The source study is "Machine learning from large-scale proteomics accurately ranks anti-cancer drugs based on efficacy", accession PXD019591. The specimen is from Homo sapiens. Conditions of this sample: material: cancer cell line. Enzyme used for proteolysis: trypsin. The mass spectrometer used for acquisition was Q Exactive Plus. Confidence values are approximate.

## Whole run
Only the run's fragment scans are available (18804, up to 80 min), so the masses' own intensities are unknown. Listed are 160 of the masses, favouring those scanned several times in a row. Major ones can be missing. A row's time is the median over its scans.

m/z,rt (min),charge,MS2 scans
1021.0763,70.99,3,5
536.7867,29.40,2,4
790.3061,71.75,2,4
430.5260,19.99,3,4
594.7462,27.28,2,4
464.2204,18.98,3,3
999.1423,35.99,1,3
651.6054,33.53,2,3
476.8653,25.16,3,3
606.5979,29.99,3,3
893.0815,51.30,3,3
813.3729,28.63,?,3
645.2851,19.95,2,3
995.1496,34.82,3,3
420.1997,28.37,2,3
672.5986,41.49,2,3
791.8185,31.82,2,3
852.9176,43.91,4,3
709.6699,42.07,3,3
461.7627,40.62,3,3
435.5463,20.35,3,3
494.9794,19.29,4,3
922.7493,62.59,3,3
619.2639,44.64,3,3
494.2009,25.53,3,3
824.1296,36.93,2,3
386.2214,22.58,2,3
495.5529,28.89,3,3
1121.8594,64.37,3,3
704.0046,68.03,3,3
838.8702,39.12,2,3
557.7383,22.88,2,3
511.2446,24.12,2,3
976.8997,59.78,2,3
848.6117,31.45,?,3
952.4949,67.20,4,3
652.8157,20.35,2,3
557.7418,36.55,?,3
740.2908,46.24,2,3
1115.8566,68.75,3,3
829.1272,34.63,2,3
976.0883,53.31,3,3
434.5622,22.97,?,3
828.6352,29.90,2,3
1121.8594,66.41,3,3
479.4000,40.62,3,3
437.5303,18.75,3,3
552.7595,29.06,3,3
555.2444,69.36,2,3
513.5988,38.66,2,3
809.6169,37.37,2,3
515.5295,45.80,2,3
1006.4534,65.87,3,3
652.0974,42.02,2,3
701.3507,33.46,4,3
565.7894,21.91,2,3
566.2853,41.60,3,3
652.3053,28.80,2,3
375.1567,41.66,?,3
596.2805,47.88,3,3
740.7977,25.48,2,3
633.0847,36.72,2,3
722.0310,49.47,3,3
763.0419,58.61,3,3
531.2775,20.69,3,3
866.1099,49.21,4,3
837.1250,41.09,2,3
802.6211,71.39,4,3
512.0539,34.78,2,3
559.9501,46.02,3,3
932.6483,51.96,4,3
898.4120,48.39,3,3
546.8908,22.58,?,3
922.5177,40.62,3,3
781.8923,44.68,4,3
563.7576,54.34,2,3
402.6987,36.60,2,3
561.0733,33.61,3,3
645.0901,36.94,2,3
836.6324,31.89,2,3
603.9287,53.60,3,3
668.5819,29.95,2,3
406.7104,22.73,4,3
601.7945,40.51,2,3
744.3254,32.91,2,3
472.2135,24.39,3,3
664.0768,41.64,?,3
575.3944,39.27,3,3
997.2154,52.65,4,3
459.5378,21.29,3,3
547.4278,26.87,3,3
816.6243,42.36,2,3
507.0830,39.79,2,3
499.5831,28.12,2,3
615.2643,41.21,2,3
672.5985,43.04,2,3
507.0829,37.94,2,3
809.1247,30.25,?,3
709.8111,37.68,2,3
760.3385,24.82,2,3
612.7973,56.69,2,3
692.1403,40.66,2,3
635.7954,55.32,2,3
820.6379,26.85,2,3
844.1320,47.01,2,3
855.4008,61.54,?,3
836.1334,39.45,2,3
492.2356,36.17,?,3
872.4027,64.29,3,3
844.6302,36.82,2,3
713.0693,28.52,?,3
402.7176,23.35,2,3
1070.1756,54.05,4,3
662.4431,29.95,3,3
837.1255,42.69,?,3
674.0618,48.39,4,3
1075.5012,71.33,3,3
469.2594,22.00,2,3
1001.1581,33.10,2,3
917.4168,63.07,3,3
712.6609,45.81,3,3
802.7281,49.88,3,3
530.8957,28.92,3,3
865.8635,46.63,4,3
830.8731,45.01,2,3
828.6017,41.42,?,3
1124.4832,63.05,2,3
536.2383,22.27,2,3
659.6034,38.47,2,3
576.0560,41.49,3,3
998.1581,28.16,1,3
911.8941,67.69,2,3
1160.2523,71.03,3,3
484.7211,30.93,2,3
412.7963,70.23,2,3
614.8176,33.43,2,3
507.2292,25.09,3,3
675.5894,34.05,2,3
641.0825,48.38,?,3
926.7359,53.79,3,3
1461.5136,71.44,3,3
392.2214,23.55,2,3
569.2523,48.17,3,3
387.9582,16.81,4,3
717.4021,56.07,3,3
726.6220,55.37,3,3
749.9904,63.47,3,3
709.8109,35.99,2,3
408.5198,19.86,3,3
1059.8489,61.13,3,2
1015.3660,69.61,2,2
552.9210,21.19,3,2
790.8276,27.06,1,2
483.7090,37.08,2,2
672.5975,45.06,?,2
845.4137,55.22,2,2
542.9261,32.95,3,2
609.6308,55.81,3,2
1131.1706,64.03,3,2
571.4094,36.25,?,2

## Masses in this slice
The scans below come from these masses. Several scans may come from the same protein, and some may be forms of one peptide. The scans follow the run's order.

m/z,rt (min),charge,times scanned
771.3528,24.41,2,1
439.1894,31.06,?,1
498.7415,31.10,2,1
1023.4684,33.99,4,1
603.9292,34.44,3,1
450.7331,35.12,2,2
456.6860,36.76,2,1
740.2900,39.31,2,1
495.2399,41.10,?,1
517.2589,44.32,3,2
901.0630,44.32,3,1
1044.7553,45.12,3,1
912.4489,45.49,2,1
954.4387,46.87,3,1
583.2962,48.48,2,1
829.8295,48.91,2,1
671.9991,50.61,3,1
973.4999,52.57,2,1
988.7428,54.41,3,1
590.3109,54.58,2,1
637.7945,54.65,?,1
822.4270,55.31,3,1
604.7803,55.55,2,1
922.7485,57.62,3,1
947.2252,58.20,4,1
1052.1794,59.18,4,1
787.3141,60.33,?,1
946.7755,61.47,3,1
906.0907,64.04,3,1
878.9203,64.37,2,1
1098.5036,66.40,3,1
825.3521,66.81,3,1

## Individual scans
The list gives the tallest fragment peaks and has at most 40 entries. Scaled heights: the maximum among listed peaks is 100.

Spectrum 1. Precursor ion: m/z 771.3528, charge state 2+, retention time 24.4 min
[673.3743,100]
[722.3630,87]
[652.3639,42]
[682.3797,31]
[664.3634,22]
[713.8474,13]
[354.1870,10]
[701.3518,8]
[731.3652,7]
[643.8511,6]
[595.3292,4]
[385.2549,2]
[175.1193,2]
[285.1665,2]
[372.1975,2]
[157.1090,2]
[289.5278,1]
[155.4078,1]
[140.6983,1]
Sequence: RQS(ph)PS(ph)PSTRPIR, probability 30% / RQSPS(ph)PS(ph)TRPIR, probability 25% / RQSPS(ph)PST(ph)RPIR, probability 15% / RQS(ph)PSPS(ph)TRPIR, probability 10%
Protein: Serine/arginine repetitive matrix protein 1 (SRRM1, Q8IYB3), if the peptide is right
Interpreted peaks, taking the likeliest candidate: 157.1090 -> y1-H2O | 175.1193 -> y1 | 285.1665 -> b2 | 354.1870 -> b3-H3PO4 | 385.2549 -> y3 | 722.3630 -> precursor-H3PO4++

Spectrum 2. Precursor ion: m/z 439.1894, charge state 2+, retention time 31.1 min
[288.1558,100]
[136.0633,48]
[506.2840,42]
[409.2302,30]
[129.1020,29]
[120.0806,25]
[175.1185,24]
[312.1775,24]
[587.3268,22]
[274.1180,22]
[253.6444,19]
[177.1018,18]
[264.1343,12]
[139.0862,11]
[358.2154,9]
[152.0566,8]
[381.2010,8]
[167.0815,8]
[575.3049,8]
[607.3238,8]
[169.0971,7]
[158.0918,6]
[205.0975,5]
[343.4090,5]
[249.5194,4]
Sequence: GFS(ph)PPHR, probability 99%
Protein: Serine/threonine-protein phosphatase 2B catalytic subunit beta isoform (PPP3CB, P16298)
Interpreted peaks: 120.0806 -> imm(F) | 158.0918 -> y1-NH3 | 175.1185 -> y1 | 177.1018 -> a2 | 205.0975 -> b2 | 253.6444 -> y4++ | 274.1180 -> b3-H3PO4 | 288.1558 -> y5-H3PO4++ | 312.1775 -> y2 | 409.2302 -> y3 | 506.2840 -> y4 | 575.3049 -> y5-H3PO4

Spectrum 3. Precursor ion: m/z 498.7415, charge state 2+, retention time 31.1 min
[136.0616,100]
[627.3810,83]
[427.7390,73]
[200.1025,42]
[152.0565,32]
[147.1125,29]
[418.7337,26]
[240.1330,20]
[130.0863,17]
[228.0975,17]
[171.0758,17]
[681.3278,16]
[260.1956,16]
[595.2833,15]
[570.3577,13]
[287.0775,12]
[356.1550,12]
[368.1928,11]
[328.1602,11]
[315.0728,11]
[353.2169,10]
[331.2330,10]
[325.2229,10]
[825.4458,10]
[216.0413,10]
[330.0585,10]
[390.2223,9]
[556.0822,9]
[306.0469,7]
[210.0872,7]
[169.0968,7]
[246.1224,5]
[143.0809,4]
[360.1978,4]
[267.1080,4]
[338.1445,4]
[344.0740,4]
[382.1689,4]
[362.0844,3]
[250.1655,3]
Sequence: TS(ph)TGAPAAIK, probability 50% / T(ph)STGAPAAIK, probability 45%
Protein: Macrophage-capping protein (CAPG, P40121)
Interpreted peaks, taking the likeliest candidate: 130.0863 -> y1-NH3 | 147.1125 -> y1 | 171.0758 -> b2-H3PO4 | 240.1330 -> internal APA | 250.1655 -> y5++ | 260.1956 -> y2 | 331.2330 -> y3 | 353.2169 -> internal PAAI | 570.3577 -> y6 | 627.3810 -> y7

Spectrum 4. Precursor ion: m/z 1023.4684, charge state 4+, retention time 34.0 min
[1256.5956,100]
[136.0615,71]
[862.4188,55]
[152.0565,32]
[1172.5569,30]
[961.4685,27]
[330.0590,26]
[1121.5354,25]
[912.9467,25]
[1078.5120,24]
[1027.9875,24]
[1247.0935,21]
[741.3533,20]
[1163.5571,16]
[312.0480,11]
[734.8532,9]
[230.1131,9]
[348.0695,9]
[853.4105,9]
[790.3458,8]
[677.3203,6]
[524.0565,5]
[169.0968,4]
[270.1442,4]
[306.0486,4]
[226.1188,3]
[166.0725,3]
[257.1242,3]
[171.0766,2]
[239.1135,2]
Sequence: TQS(ph)EESRPQSLQQPATSTTETPASPAHTTPQTQSTSGR, probability 35% / TQSEESRPQS(ph)LQQPATSTTETPASPAHTTPQTQSTSGR, probability 30% / TQSEES(ph)RPQSLQQPATSTTETPASPAHTTPQTQSTSGR, probability 25%
Protein: Cyclic AMP-dependent transcription factor ATF-2 (ATF2, P15336)
Interpreted peaks, taking the likeliest candidate: 169.0968 -> internal PA | 226.1188 -> internal PQ | 230.1131 -> b2 | 239.1135 -> internal HT | 257.1242 -> internal QQ | 270.1442 -> internal PAT | 677.3203 -> b12-H3PO4++ | 734.8532 -> y14++ | 741.3533 -> b13-H3PO4++ | 790.3458 -> b13++ | 853.4105 -> y17-H2O++ | 862.4188 -> y17++ | 912.9467 -> y18++ | 961.4685 -> y9 | 1027.9875 -> y20++ | 1078.5120 -> y21++ | 1163.5571 -> y11 | 1172.5569 -> y23++ | 1256.5956 -> y25++

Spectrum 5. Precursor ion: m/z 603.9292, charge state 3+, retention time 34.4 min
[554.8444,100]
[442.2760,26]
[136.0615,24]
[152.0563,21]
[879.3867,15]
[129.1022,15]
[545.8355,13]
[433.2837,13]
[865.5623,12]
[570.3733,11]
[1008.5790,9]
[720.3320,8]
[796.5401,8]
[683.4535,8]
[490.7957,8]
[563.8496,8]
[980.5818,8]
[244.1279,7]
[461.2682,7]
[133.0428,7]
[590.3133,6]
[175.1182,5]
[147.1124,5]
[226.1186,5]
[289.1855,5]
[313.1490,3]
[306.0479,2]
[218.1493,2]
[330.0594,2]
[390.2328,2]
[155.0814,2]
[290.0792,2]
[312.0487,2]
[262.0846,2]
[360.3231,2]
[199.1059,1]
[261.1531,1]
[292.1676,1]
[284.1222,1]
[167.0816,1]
Sequence: KYSAS(ph)SGGLC(cam)EEATAAK, probability 30% / KYSASS(ph)GGLC(cam)EEATAAK, probability 30% / KYS(ph)ASSGGLC(cam)EEATAAK, probability 30%
Protein: Mediator of RNA polymerase II transcription subunit 13 (MED13, Q9UHV7)
Interpreted peaks, taking the likeliest candidate: 129.1022 -> y1-H2O | 133.0428 -> imm(C(cam)) | 147.1124 -> y1 | 218.1493 -> y2 | 289.1855 -> y3 | 292.1676 -> b2 | 390.2328 -> y4 | 461.2682 -> y5 | 590.3133 -> y6 | 720.3320 -> b8-H3PO4 | 879.3867 -> y8

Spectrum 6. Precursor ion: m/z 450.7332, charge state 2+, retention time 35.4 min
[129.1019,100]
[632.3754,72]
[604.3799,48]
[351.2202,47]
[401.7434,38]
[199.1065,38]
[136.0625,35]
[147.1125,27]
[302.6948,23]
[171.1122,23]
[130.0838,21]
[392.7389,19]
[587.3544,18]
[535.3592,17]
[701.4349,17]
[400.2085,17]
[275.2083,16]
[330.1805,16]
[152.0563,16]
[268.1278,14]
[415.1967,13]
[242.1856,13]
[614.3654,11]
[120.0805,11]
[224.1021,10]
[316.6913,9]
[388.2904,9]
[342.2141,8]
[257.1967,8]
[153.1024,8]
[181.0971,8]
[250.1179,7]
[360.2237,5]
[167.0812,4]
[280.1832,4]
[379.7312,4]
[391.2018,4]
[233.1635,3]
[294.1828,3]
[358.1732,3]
Sequence: TPS(ph)FLKK, probability 98%
Protein: Gamma-adducin (ADD3, Q9UEY8) (or a close relative)
Interpreted peaks: 120.0805 -> imm(F) | 129.1019 -> y1-H2O | 130.0838 -> y1-NH3 | 147.1125 -> y1 | 171.1122 -> a2 | 181.0971 -> b2-H2O | 199.1065 -> b2 | 242.1856 -> internal LK | 257.1967 -> y2-H2O | 268.1278 -> b3-H3PO4 | 275.2083 -> y2 | 302.6948 -> y5-H3PO4++ | 351.2202 -> y6-H3PO4++ | 388.2904 -> y3 | 391.2018 -> y6-H2O++ | 400.2085 -> y6++ | 401.7434 -> precursor-H3PO4++ | 415.1967 -> b4-H3PO4 | 535.3592 -> y4 | 604.3799 -> y5-H3PO4 | 701.4349 -> y6-H3PO4

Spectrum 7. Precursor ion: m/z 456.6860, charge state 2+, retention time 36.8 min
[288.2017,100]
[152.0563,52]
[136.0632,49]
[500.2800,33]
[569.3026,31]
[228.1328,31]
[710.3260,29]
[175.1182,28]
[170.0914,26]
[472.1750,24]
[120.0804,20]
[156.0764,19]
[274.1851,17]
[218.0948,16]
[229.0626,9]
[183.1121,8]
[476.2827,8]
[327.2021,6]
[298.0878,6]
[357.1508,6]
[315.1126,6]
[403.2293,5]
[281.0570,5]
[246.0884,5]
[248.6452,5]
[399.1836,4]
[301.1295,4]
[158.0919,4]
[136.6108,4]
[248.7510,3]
Sequence: NMS(ph)PDLR, probability 99%
Protein: Gamma-adducin (ADD3, Q9UEY8)
Interpreted peaks: 158.0919 -> y1-NH3 | 175.1182 -> y1 | 218.0948 -> a2 | 229.0626 -> b2-NH3 | 246.0884 -> b2 | 288.2017 -> y2 | 315.1126 -> b3-H3PO4 | 403.2293 -> y3 | 500.2800 -> y4 | 569.3026 -> y5-H3PO4

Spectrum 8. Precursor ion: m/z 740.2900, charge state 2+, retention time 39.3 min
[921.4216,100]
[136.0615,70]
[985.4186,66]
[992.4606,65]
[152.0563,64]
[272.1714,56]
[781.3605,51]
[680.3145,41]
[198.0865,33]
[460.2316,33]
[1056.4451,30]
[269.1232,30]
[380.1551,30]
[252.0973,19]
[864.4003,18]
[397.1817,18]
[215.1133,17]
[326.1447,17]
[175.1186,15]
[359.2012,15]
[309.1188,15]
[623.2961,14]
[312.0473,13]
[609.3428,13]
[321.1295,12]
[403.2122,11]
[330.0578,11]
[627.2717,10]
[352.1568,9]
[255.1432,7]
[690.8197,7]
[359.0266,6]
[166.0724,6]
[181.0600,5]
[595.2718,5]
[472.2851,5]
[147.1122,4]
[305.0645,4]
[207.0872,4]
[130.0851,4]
Sequence: GAS(ph)QAGM(ox)TGYGMPR, probability 99%
Protein: Transgelin-2 (TAGLN2, P37802) (or a close relative)
Interpreted peaks: 175.1186 -> y1 | 198.0865 -> b3-H3PO4 | 255.1432 -> y2-NH3 | 272.1714 -> y2 | 326.1447 -> b4-H3PO4 | 397.1817 -> b5-H3PO4 | 403.2122 -> y3 | 460.2316 -> y4 | 623.2961 -> y5 | 627.2717 -> y12-H3PO4++ | 680.3145 -> y6 | 781.3605 -> y7 | 864.4003 -> y8-CH4SO | 921.4216 -> y9-CH4SO | 985.4186 -> y9 | 992.4606 -> y10-CH4SO | 1056.4451 -> y10

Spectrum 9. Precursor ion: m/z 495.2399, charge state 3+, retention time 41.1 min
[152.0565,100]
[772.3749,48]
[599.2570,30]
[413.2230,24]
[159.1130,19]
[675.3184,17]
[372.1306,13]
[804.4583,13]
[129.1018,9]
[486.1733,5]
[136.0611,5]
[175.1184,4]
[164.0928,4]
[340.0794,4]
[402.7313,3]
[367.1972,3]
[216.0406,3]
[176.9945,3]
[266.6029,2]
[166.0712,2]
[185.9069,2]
Sequence: Y(ph)KNILPFDHTR, probability 99%
Protein: Tyrosine-protein phosphatase non-receptor type 11 (PTPN11, Q06124)
Interpreted peaks: 175.1184 -> y1 | 216.0406 -> a1 | 372.1306 -> b2 | 413.2230 -> y3 | 486.1733 -> b3 | 599.2570 -> b4 | 675.3184 -> y5 | 772.3749 -> y6

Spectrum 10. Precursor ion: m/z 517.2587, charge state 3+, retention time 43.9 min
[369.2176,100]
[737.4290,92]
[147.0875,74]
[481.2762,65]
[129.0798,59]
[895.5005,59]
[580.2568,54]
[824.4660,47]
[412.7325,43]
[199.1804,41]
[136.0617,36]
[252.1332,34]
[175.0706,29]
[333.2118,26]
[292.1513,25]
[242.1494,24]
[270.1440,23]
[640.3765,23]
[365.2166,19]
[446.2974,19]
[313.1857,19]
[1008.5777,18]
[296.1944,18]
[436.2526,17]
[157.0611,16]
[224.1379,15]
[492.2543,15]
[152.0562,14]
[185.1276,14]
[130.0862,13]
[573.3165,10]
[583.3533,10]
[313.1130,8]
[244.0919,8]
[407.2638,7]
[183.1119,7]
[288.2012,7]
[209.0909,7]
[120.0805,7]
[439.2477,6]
Sequence: SSS(ph)SLLASPGHISVK, probability 40% / SS(ph)SSLLASPGHISVK, probability 20% / S(ph)SSSLLASPGHISVK, probability 20% / SSSS(ph)LLASPGHISVK, probability 20%
Protein: Extended synaptotagmin-2 (ESYT2, A0FGR8)
Interpreted peaks, taking the likeliest candidate: 130.0862 -> y1-NH3 | 157.0611 -> b2-H2O | 175.0706 -> b2 | 185.1276 -> internal LA | 244.0919 -> b3-H3PO4 | 333.2118 -> y3 | 369.2176 -> y7++ | 412.7325 -> y8++ | 439.2477 -> y9-H2O++ | 446.2974 -> y4 | 492.2543 -> internal PGHIS | 583.3533 -> y5 | 640.3765 -> y6 | 737.4290 -> y7 | 824.4660 -> y8 | 895.5005 -> y9 | 1008.5777 -> y10

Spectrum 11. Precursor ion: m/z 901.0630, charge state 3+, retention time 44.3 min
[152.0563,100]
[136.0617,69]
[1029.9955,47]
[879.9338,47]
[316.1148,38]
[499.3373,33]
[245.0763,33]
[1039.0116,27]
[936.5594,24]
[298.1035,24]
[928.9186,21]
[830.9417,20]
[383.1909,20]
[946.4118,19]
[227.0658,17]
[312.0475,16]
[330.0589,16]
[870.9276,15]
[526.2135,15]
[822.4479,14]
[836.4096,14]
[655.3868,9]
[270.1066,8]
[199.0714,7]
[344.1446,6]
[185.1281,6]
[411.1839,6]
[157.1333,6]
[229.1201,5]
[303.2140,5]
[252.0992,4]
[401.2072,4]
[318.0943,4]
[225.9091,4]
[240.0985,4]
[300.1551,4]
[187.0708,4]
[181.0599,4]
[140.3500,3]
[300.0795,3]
Sequence: EDALDDSVSSSSVHAS(ph)PLASS(ph)PVRK, probability 45% / EDALDDSVSS(ph)SSVHASPLASS(ph)PVRK, probability 10% / EDALDDSVSSSS(ph)VHASPLASS(ph)PVRK, probability 10% / EDALDDSVSSS(ph)SVHASPLASS(ph)PVRK, probability 5%
Protein: E3 SUMO-protein ligase RanBP2 (RANBP2, P49792) (or a close relative), if the peptide is right
Interpreted peaks, taking the likeliest candidate: 227.0658 -> b2-H2O | 245.0763 -> b2 | 298.1035 -> b3-H2O | 300.1551 -> internal DAL | 303.2140 -> y2 | 316.1148 -> b3 | 318.0943 -> internal DDS | 344.1446 -> internal LDD | 411.1839 -> b4-H2O | 499.3373 -> y4 | 526.2135 -> b5-H2O | 655.3868 -> y6-H3PO4 | 836.4096 -> y16-H3PO4++ | 879.9338 -> y17-H3PO4++ | 928.9186 -> y17++ | 936.5594 -> y9-H3PO4

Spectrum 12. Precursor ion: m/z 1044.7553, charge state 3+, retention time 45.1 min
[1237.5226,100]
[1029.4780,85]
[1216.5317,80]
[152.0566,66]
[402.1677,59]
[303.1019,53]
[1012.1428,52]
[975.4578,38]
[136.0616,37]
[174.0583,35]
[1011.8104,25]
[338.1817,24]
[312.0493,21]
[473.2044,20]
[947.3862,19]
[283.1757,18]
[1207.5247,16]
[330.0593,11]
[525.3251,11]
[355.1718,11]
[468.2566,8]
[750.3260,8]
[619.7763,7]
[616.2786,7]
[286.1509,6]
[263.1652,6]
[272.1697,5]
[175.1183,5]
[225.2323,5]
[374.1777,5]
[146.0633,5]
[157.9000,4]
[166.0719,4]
Sequence: (ac)-MEVAEPSS(ph)PTEEEEEEEEHSAEPRPR, probability 45% / (ac)-MEVAEPSSPTEEEEEEEEHS(ph)AEPRPR, probability 15% / (ac)-MEVAEPS(ph)SPTEEEEEEEEHSAEPRPR, probability 15% / (ac)-MEVAEPSSPT(ph)EEEEEEEEHSAEPRPR, probability 10%
Protein: BRISC and BRCA1-A complex member 1 (BABAM1, Q9NWV8)
Interpreted peaks, taking the likeliest candidate: 146.0633 -> a1 | 174.0583 -> b1 | 175.1183 -> y1 | 263.1652 -> y4++ | 272.1697 -> y2 | 303.1019 -> b2 | 374.1777 -> a3 | 402.1677 -> b3 | 473.2044 -> b4 | 525.3251 -> y4

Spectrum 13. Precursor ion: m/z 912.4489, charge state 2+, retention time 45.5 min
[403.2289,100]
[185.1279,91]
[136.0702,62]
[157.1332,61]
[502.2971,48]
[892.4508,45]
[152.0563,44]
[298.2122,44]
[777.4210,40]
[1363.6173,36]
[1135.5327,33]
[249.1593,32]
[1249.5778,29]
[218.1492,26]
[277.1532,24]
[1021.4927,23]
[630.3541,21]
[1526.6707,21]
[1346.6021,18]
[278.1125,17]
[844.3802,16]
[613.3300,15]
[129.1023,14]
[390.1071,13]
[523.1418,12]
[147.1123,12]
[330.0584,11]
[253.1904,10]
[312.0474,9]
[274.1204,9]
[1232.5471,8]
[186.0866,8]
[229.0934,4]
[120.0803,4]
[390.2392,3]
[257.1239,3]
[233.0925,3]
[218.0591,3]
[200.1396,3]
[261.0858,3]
Sequence: unassigned

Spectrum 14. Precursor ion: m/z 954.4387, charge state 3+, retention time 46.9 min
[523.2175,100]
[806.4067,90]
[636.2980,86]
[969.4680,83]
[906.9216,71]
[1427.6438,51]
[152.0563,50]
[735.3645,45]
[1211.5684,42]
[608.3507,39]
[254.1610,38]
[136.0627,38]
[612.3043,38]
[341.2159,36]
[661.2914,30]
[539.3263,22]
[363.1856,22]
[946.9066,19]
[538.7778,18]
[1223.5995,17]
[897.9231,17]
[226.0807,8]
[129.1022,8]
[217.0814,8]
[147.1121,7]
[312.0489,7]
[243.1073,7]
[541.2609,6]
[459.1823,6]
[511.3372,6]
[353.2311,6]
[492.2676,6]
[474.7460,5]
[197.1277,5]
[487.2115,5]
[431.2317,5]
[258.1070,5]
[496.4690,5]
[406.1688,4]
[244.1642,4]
Sequence: RPVSVS(ph)PSSSQEISENQYAVIC(cam)SEK, probability 85%
Protein: Syntaxin-binding protein 5 (STXBP5, Q5T5C0)
Interpreted peaks: 129.1022 -> y1-H2O | 147.1121 -> y1 | 197.1277 -> internal PV | 217.0814 -> internal SE | 243.1073 -> internal NQ | 254.1610 -> b2 | 258.1070 -> internal QE | 353.2311 -> b3 | 363.1856 -> y3 | 406.1688 -> internal NQY | 459.1823 -> internal SENQ | 487.2115 -> internal PSSSQ | 511.3372 -> a5 | 523.2175 -> y4 | 539.3263 -> b5 | 608.3507 -> b6-H3PO4 | 612.3043 -> b12-H3PO4++ | 636.2980 -> y5 | 661.2914 -> b12++ | 735.3645 -> y6 | 806.4067 -> y7 | 897.9231 -> b17-H3PO4++ | 946.9066 -> b17++ | 969.4680 -> y8 | 1211.5684 -> y10 | 1223.5995 -> b12-H3PO4 | 1427.6438 -> y12

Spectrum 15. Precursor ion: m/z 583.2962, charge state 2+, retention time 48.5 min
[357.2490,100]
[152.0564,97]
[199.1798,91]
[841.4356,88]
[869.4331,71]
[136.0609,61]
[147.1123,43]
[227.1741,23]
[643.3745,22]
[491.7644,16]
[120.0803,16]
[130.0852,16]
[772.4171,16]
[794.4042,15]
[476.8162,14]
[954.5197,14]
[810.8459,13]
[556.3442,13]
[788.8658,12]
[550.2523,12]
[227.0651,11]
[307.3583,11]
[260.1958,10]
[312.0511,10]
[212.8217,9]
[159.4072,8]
Sequence: LLS(ph)ESAQPLK, probability 99%
Protein: Thioredoxin-related transmembrane protein 1 (TMX1, Q9H3N1)
Interpreted peaks: 130.0852 -> y1-NH3 | 147.1123 -> y1 | 199.1798 -> a2 | 227.1741 -> b2 | 260.1958 -> y2 | 357.2490 -> y3 | 556.3442 -> y5 | 643.3745 -> y6 | 772.4171 -> y7 | 841.4356 -> y8-H3PO4 | 954.5197 -> y9-H3PO4

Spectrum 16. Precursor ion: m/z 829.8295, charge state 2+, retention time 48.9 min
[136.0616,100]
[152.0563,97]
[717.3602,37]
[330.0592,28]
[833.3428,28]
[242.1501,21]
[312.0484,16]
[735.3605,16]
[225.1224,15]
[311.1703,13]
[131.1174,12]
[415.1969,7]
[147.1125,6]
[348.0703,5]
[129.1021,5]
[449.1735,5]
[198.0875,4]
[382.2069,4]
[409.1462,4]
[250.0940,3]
Sequence: LQS(ph)AGSAMPTSS(ph)SFK, probability 20% / LQS(ph)AGSAMPTS(ph)SSFK, probability 20% / LQS(ph)AGSAMPTSSS(ph)FK, probability 15% / LQS(ph)AGSAMPT(ph)SSSFK, probability 10%
Protein: Centrosomal protein of 170 kDa (CEP170, Q5SW79), if the peptide is right
Interpreted peaks, taking the likeliest candidate: 129.1021 -> y1-H2O | 147.1125 -> y1 | 225.1224 -> b2-NH3 | 242.1501 -> b2 | 311.1703 -> b3-H3PO4 | 382.2069 -> b4-H3PO4 | 409.1462 -> b3 | 735.3605 -> y7-H3PO4 | 833.3428 -> y7

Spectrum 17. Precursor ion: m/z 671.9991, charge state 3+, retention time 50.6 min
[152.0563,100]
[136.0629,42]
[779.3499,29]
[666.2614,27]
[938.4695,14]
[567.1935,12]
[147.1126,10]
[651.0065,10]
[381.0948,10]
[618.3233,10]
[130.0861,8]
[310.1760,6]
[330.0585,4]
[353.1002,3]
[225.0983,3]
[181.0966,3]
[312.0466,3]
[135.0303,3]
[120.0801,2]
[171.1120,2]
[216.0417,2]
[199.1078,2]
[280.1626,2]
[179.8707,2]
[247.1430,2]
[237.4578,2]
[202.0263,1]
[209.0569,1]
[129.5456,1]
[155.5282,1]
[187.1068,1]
Sequence: HY(ph)SVVLPTVSHSGFLYK, probability 90%
Protein: Arf-GAP with Rho-GAP domain, ANK repeat and PH domain-containing protein 1 (ARAP1, Q96P48)
Interpreted peaks: 120.0801 -> imm(F) | 130.0861 -> y1-NH3 | 147.1126 -> y1 | 171.1120 -> internal PT-CO | 181.0966 -> internal PT-H2O | 187.1068 -> internal SV | 199.1078 -> internal PT | 216.0417 -> imm(Y(ph)) | 225.0983 -> internal SH | 310.1760 -> y2 | 353.1002 -> a2 | 381.0948 -> b2 | 567.1935 -> b4 | 618.3233 -> y11++ | 666.2614 -> b5 | 779.3499 -> b6 | 938.4695 -> y8

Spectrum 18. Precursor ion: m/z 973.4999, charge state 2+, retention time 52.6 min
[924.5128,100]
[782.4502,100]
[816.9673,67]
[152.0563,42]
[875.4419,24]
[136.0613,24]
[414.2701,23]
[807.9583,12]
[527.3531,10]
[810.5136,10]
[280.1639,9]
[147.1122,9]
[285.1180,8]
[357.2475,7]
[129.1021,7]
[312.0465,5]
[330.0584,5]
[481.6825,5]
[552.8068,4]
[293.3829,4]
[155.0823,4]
Sequence: SQS(ph)PINC(cam)IRPSVLGPLK, probability 85%
Protein: PPP2R1A-PPP2R2A-interacting phosphatase regulator 1 (PABIR1, Q96E09)
Interpreted peaks: 129.1021 -> y1-H2O | 147.1122 -> y1 | 155.0823 -> internal GP | 285.1180 -> b3-H3PO4 | 357.2475 -> y3 | 414.2701 -> y4 | 527.3531 -> y5 | 782.4502 -> y14++ | 810.5136 -> y8 | 816.9673 -> y15-H3PO4++ | 924.5128 -> precursor-H3PO4++

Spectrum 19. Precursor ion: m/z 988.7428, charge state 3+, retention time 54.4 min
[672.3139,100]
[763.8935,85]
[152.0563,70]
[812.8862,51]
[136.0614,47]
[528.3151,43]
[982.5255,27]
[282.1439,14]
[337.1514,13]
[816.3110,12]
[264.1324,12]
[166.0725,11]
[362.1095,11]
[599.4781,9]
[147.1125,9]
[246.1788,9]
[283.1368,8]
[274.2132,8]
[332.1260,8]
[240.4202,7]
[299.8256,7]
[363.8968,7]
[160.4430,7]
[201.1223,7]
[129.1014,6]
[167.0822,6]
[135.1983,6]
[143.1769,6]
Sequence: MAESPC(cam)S(ph)PSGQQPPSPPS(ph)PDELPANVK, probability 40% / MAES(ph)PC(cam)SPSGQQPPSPPS(ph)PDELPANVK, probability 35% / MAESPC(cam)SPS(ph)GQQPPSPPS(ph)PDELPANVK, probability 10%
Protein: Protein scribble homolog (SCRIB, Q14160)
Interpreted peaks, taking the likeliest candidate: 129.1014 -> y1-H2O | 147.1125 -> y1 | 246.1788 -> y2 | 264.1324 -> internal PPS-H2O | 282.1439 -> internal PPS | 332.1260 -> b3 | 362.1095 -> internal PPS(ph) | 528.3151 -> y5 | 672.3139 -> y12++ | 763.8935 -> y15-H3PO4++ | 812.8862 -> y15++ | 982.5255 -> y9

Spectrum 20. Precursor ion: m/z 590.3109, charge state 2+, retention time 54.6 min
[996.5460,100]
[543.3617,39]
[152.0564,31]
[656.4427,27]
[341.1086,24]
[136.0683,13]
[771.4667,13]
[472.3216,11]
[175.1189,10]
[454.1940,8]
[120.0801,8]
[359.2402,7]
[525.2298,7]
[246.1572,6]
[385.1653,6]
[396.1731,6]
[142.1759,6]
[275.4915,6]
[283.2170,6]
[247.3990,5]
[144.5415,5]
Sequence: IS(ph)QDLALIAR, probability 99%
Protein: Centrosomal protein of 170 kDa (CEP170, Q5SW79) (or a close relative)
Interpreted peaks: 175.1189 -> y1 | 246.1572 -> y2 | 359.2402 -> y3 | 472.3216 -> y4 | 543.3617 -> y5 | 656.4427 -> y6 | 771.4667 -> y7

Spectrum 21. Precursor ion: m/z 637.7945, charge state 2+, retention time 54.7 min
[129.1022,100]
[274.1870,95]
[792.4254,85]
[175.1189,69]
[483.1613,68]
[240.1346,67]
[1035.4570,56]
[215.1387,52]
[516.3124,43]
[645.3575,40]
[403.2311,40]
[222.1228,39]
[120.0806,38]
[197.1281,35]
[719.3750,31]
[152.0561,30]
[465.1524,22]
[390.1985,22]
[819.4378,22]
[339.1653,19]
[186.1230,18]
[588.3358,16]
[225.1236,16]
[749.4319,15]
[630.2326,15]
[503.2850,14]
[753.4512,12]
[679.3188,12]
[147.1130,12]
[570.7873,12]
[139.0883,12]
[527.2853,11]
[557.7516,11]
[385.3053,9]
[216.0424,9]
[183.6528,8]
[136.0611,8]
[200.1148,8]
Sequence: (pyro)-QKY(ph)FELEVR, probability 99%
Protein: Protein scribble homolog (SCRIB, Q14160)
Interpreted peaks: 120.0806 -> imm(F) | 175.1189 -> y1 | 216.0424 -> imm(Y(ph)) | 222.1228 -> b2-H2O | 240.1346 -> b2 | 274.1870 -> y2 | 403.2311 -> y3 | 465.1524 -> b3-H2O | 483.1613 -> b3 | 516.3124 -> y4 | 630.2326 -> b4 | 645.3575 -> y5 | 792.4254 -> y6 | 1035.4570 -> y7

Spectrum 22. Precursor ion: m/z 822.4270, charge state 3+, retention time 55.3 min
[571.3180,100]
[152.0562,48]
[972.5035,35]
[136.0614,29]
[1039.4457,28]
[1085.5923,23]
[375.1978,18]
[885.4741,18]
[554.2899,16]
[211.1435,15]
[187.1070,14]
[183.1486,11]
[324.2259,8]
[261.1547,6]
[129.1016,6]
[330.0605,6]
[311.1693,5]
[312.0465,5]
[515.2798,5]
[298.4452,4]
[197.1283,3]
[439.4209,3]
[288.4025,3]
Sequence: KLSNSSSSVS(ph)PLILSSNLPVNNK, probability 25% / KLSNSSSS(ph)VSPLILSSNLPVNNK, probability 15% / KLS(ph)NSSSSVSPLILSSNLPVNNK, probability 15% / KLSNSSS(ph)SVSPLILSSNLPVNNK, probability 10%
Protein: Ashwin (C2orf49, Q9BVC5), if the peptide is right
Interpreted peaks, taking the likeliest candidate: 129.1016 -> y1-H2O | 183.1486 -> internal PL-CO | 187.1070 -> internal SV | 197.1283 -> internal PV | 211.1435 -> internal PL | 261.1547 -> y2 | 311.1693 -> internal PVN | 324.2259 -> internal PLI | 375.1978 -> y3 | 554.2899 -> y5-NH3 | 571.3180 -> y5 | 885.4741 -> y8 | 972.5035 -> y9 | 1039.4457 -> b10-H2O | 1085.5923 -> y10

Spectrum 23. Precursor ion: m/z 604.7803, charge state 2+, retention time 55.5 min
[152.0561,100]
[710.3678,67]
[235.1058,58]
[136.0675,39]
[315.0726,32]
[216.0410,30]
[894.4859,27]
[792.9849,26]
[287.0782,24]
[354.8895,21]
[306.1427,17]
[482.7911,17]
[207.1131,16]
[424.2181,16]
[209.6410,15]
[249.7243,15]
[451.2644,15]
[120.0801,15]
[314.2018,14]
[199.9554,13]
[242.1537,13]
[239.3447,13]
Sequence: AY(ph)ALC(cam)VLYR, probability 90%
Protein: Phosphatidylinositol 3,4,5-trisphosphate 5-phosphatase 1 (INPP5D, Q92835)
Interpreted peaks: 216.0410 -> imm(Y(ph)) | 287.0782 -> a2 | 315.0726 -> b2 | 451.2644 -> y3 | 710.3678 -> y5 | 894.4859 -> y7

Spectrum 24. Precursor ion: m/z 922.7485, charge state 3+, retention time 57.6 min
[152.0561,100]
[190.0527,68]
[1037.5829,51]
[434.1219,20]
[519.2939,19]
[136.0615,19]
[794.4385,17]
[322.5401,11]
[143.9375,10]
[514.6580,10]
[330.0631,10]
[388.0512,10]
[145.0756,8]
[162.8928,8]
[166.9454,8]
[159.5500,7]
Sequence: (ac)-M(ox)EDLDQSPLVSSSDS(ph)PPRPQPAFK, probability 30% / (ac)-M(ox)EDLDQS(ph)PLVSSSDSPPRPQPAFK, probability 10% / (ac)-M(ox)EDLDQSPLVSSS(ph)DSPPRPQPAFK, probability 10% / (ac)-M(ox)EDLDQSPLVS(ph)SSDSPPRPQPAFK, probability 5%
Protein: Reticulon-4 (RTN4, Q9NQC3), if the peptide is right
Interpreted peaks, taking the likeliest candidate: 190.0527 -> b1 | 434.1219 -> b3 | 519.2939 -> y9++ | 1037.5829 -> y9

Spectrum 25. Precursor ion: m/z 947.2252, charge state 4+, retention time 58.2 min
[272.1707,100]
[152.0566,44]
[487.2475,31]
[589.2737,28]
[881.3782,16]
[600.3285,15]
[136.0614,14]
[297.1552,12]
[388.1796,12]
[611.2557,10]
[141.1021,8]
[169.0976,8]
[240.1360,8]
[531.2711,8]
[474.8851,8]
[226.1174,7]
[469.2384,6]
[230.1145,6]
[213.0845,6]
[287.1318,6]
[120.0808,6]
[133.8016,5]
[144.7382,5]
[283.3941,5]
Sequence: unassigned

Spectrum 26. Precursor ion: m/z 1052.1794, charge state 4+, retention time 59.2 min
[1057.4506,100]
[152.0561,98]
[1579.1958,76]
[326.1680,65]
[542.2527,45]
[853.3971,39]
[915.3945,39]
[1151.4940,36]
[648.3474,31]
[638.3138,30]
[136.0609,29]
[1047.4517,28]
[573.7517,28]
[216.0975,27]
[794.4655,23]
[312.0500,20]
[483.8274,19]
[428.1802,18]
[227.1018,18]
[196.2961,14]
Sequence: SQSAS(ph)VESIPEVLEEC(cam)TS(ph)PADHSDSASVHDMDYVNPR, probability 10% / SQS(ph)ASVESIPEVLEEC(cam)TS(ph)PADHSDSASVHDMDYVNPR, probability 10% / SQSASVES(ph)IPEVLEEC(cam)TS(ph)PADHSDSASVHDMDYVNPR, probability 5%
Protein: Isoform 2 of Golgi-specific brefeldin A-resistance guanine nucleotide exchange factor 1 (GBF1, Q92538-2) (or a close relative), if the peptide is right
Interpreted peaks, taking the likeliest candidate: 216.0975 -> b2 | 542.2527 -> b6-H3PO4 | 573.7517 -> y9++ | 648.3474 -> y5 | 915.3945 -> y16++

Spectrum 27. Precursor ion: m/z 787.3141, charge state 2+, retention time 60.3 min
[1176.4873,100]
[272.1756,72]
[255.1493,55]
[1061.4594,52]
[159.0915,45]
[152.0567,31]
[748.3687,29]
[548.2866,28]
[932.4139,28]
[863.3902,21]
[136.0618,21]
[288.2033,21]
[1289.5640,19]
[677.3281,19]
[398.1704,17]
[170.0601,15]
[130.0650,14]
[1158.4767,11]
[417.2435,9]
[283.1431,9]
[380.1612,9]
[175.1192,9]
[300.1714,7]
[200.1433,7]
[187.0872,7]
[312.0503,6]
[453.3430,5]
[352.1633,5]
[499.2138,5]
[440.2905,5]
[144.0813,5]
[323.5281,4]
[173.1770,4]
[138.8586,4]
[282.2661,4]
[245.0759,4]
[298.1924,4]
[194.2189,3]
Sequence: WLDES(ph)DAEMELR, probability 99%
Protein: Very-long-chain (3R)-3-hydroxyacyl-CoA dehydratase 3 (HACD3, Q9P035)
Interpreted peaks: 159.0915 -> imm(W) | 175.1192 -> y1 | 245.0759 -> internal DE | 272.1756 -> a2 | 288.2033 -> y2 | 300.1714 -> b2 | 417.2435 -> y3 | 548.2866 -> y4 | 677.3281 -> y5 | 748.3687 -> y6 | 863.3902 -> y7 | 932.4139 -> y8-H3PO4 | 1061.4594 -> y9-H3PO4 | 1176.4873 -> y10-H3PO4 | 1289.5640 -> y11-H3PO4

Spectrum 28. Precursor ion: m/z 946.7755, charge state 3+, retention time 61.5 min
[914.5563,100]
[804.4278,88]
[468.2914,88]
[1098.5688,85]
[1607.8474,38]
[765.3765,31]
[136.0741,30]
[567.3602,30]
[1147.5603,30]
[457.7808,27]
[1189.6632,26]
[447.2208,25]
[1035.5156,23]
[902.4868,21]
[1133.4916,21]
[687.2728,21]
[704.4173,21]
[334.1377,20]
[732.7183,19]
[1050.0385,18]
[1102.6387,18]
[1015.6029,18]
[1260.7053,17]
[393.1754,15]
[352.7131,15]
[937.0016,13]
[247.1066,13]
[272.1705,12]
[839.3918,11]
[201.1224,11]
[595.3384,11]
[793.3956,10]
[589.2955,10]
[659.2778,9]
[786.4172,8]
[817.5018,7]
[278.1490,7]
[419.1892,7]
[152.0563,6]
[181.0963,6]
Sequence: ISYT(ph)PPES(ph)PVPSYASSTPLHVPVPR, probability 90% / IS(ph)YTPPES(ph)PVPSYASSTPLHVPVPR, probability 5%
Protein: Transcription factor ETV6 (ETV6, P41212)
Interpreted peaks, taking the likeliest candidate: 136.0741 -> imm(Y) | 201.1224 -> b2 | 272.1705 -> y2 | 352.7131 -> y6++ | 419.1892 -> internal PSYA | 447.2208 -> b4-H3PO4 | 457.7808 -> y8++ | 468.2914 -> y4 | 567.3602 -> y5 | 595.3384 -> y11++ | 687.2728 -> internal PPES(ph)PV | 704.4173 -> y6 | 804.4278 -> y15++ | 817.5018 -> y7 | 902.4868 -> y17++ | 914.5563 -> y8 | 937.0016 -> y18-H3PO4++ | 1015.6029 -> y9 | 1050.0385 -> y20-H3PO4++ | 1098.5688 -> y21-H3PO4++ | 1102.6387 -> y10 | 1133.4916 -> b10-H3PO4 | 1147.5603 -> y21++ | 1189.6632 -> y11 | 1260.7053 -> y12 | 1607.8474 -> y15

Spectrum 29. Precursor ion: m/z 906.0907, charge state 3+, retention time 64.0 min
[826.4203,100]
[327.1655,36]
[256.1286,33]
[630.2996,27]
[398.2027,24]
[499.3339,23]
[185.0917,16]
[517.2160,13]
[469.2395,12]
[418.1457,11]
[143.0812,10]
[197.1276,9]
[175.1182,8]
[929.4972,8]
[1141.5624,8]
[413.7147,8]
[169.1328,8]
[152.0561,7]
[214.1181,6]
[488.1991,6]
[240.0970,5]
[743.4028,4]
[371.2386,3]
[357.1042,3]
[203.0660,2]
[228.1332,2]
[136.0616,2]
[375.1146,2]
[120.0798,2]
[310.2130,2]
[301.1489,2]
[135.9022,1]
Sequence: AAASMGDTLSEQQLGDSDIPVIVY(ph)R, probability 90%
Protein: Arf-GAP with Rho-GAP domain, ANK repeat and PH domain-containing protein 1 (ARAP1, Q96P48)
Interpreted peaks: 143.0812 -> b2 | 169.1328 -> internal PV-CO | 175.1182 -> y1 | 197.1276 -> internal PV | 203.0660 -> internal DS | 214.1181 -> b3 | 301.1489 -> b4 | 310.2130 -> internal IPV | 375.1146 -> internal GDSD | 413.7147 -> y6++ | 418.1457 -> y2 | 517.2160 -> y3 | 630.2996 -> y4 | 826.4203 -> y6 | 1141.5624 -> y9

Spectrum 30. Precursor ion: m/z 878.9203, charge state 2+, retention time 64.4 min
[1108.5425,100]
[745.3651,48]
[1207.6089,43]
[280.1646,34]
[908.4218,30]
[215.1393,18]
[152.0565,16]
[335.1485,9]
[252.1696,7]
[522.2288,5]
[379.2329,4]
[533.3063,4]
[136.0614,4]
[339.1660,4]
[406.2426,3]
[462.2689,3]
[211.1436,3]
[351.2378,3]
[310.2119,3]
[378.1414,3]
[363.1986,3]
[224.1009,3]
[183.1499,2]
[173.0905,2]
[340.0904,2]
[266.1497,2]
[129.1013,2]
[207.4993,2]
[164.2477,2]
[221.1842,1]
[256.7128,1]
Sequence: ATS(ph)PLVSLYPALEC(cam)R, probability 98%
Protein: OTU domain-containing protein 5 (OTUD5, Q96G74)
Interpreted peaks: 173.0905 -> b2 | 183.1499 -> internal PL-CO | 211.1436 -> internal PL | 310.2119 -> internal PLV | 335.1485 -> y2 | 339.1660 -> b4-H3PO4 | 340.0904 -> b3 | 378.1414 -> internal S(ph)PL | 745.3651 -> y6 | 908.4218 -> y7 | 1108.5425 -> y9 | 1207.6089 -> y10

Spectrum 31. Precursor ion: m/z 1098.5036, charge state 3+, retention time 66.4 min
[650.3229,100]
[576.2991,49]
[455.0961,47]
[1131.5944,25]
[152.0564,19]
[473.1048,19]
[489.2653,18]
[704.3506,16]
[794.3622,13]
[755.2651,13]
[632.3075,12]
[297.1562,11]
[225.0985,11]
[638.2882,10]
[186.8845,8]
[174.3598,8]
Sequence: HSVTAAT(ph)PPPS(ph)PTSGESGDLLSNLLQSPSSAK, probability 25% / HSVTAAT(ph)PPPSPTSGES(ph)GDLLSNLLQSPSSAK, probability 5% / HSVTAAT(ph)PPPSPTS(ph)GESGDLLSNLLQSPSSAK, probability 5% / HSVT(ph)AATPPPS(ph)PTSGESGDLLSNLLQSPSSAK, probability 5%
Protein: Exportin-6 (XPO6, Q96QU8), if the peptide is right
Interpreted peaks, taking the likeliest candidate: 225.0985 -> b2 | 489.2653 -> y5 | 576.2991 -> y6 | 650.3229 -> b7-H3PO4 | 704.3506 -> y7 | 1131.5944 -> y11

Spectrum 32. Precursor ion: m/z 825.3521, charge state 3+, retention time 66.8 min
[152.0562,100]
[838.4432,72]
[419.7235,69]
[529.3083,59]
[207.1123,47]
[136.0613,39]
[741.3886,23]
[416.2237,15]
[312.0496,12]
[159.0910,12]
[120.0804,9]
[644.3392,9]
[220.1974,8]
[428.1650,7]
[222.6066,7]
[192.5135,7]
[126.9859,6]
Sequence: S(ph)FSTGSDLGHWVT(ph)TPPDIPGSR, probability 10% / S(ph)FSTGSDLGHWVTT(ph)PPDIPGSR, probability 10% / SFS(ph)TGSDLGHWVT(ph)TPPDIPGSR, probability 5%
Protein: Mitochondrial outer membrane protein SLC25A46 (SLC25A46, Q96AG3), if the peptide is right
Interpreted peaks, taking the likeliest candidate: 120.0804 -> imm(F) | 159.0910 -> imm(W) | 416.2237 -> y4 | 419.7235 -> y8++ | 529.3083 -> y5 | 644.3392 -> y6 | 741.3886 -> y7 | 838.4432 -> y8

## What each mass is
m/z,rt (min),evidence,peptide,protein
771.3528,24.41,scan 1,RQS(ph)PS(ph)PSTRPIR (only a guess),"SRRM1, if the peptide is right"
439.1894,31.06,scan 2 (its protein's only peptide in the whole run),GFS(ph)PPHR,PPP3CB (rests on one peptide)
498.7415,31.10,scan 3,TS(ph)TGAPAAIK (site uncertain),CAPG
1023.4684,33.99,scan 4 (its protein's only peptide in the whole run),TQS(ph)EESRPQSLQQPATSTTETPASPAHTTPQTQSTSGR (site uncertain),ATF2 (rests on one peptide)
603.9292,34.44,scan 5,KYSAS(ph)SGGLC(cam)EEATAAK (site uncertain),MED13
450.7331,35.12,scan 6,TPS(ph)FLKK,ADD3 (or a close relative)
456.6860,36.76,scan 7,NMS(ph)PDLR,ADD3
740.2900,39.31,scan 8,GAS(ph)QAGM(ox)TGYGMPR,TAGLN2 (or a close relative)
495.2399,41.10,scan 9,Y(ph)KNILPFDHTR,PTPN11
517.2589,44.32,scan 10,SSS(ph)SLLASPGHISVK (site uncertain),ESYT2
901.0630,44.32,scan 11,EDALDDSVSSSSVHAS(ph)PLASS(ph)PVRK (only a guess),"RANBP2 (or a close relative), if the peptide is right"
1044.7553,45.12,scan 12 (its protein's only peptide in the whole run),(ac)-MEVAEPSS(ph)PTEEEEEEEEHSAEPRPR (site uncertain),BABAM1 (rests on one peptide)
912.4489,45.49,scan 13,unassigned,-
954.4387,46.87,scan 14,RPVSVS(ph)PSSSQEISENQYAVIC(cam)SEK,STXBP5
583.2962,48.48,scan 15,LLS(ph)ESAQPLK,TMX1
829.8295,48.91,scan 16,LQS(ph)AGSAMPTSS(ph)SFK (only a guess),"CEP170, if the peptide is right"
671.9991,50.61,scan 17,HY(ph)SVVLPTVSHSGFLYK,ARAP1
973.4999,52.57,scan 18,SQS(ph)PINC(cam)IRPSVLGPLK,PABIR1
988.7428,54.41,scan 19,MAESPC(cam)S(ph)PSGQQPPSPPS(ph)PDELPANVK (site uncertain),SCRIB
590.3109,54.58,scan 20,IS(ph)QDLALIAR,CEP170 (or a close relative)
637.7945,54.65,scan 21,(pyro)-QKY(ph)FELEVR,SCRIB
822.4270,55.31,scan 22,KLSNSSSSVS(ph)PLILSSNLPVNNK (only a guess),"C2orf49, if the peptide is right"
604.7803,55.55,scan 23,AY(ph)ALC(cam)VLYR,INPP5D
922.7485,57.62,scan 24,(ac)-M(ox)EDLDQSPLVSSSDS(ph)PPRPQPAFK (only a guess),"RTN4, if the peptide is right"
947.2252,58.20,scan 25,unassigned,-
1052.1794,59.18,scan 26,SQSAS(ph)VESIPEVLEEC(cam)TS(ph)PADHSDSASVHDMDYVNPR (only a guess),"GBF1 (or a close relative), if the peptide is right"
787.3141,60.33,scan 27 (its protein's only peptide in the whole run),WLDES(ph)DAEMELR,HACD3 (rests on one peptide)
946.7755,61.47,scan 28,ISYT(ph)PPES(ph)PVPSYASSTPLHVPVPR (site uncertain),ETV6
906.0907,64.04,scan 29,AAASMGDTLSEQQLGDSDIPVIVY(ph)R,ARAP1
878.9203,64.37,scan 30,ATS(ph)PLVSLYPALEC(cam)R,OTUD5
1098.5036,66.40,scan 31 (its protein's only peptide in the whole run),HSVTAAT(ph)PPPS(ph)PTSGESGDLLSNLLQSPSSAK (only a guess),"XPO6, if the peptide is right (rests on one peptide)"
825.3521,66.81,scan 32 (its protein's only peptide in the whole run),S(ph)FSTGSDLGHWVT(ph)TPPDIPGSR (only a guess),"SLC25A46, if the peptide is right (rests on one peptide)"

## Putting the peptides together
- Scans 6 and 7: 2 peptides of Gamma-adducin (ADD3, Q9UEY8). These scans cover residues 40-46 and 691-697 of its 706 residues. 1 of the peptides could also come from a close relative.
- Scans 17 and 29: 2 peptides of Arf-GAP with Rho-GAP domain, ANK repeat and PH domain-containing protein 1 (ARAP1, Q96P48). These scans cover residues 736-752 and 952-976 of its 1450 residues.
- Scans 19 and 21: 2 peptides of Protein scribble homolog (SCRIB, Q14160). These scans cover residues 1292-1318 and 1358-1366 of its 1655 residues.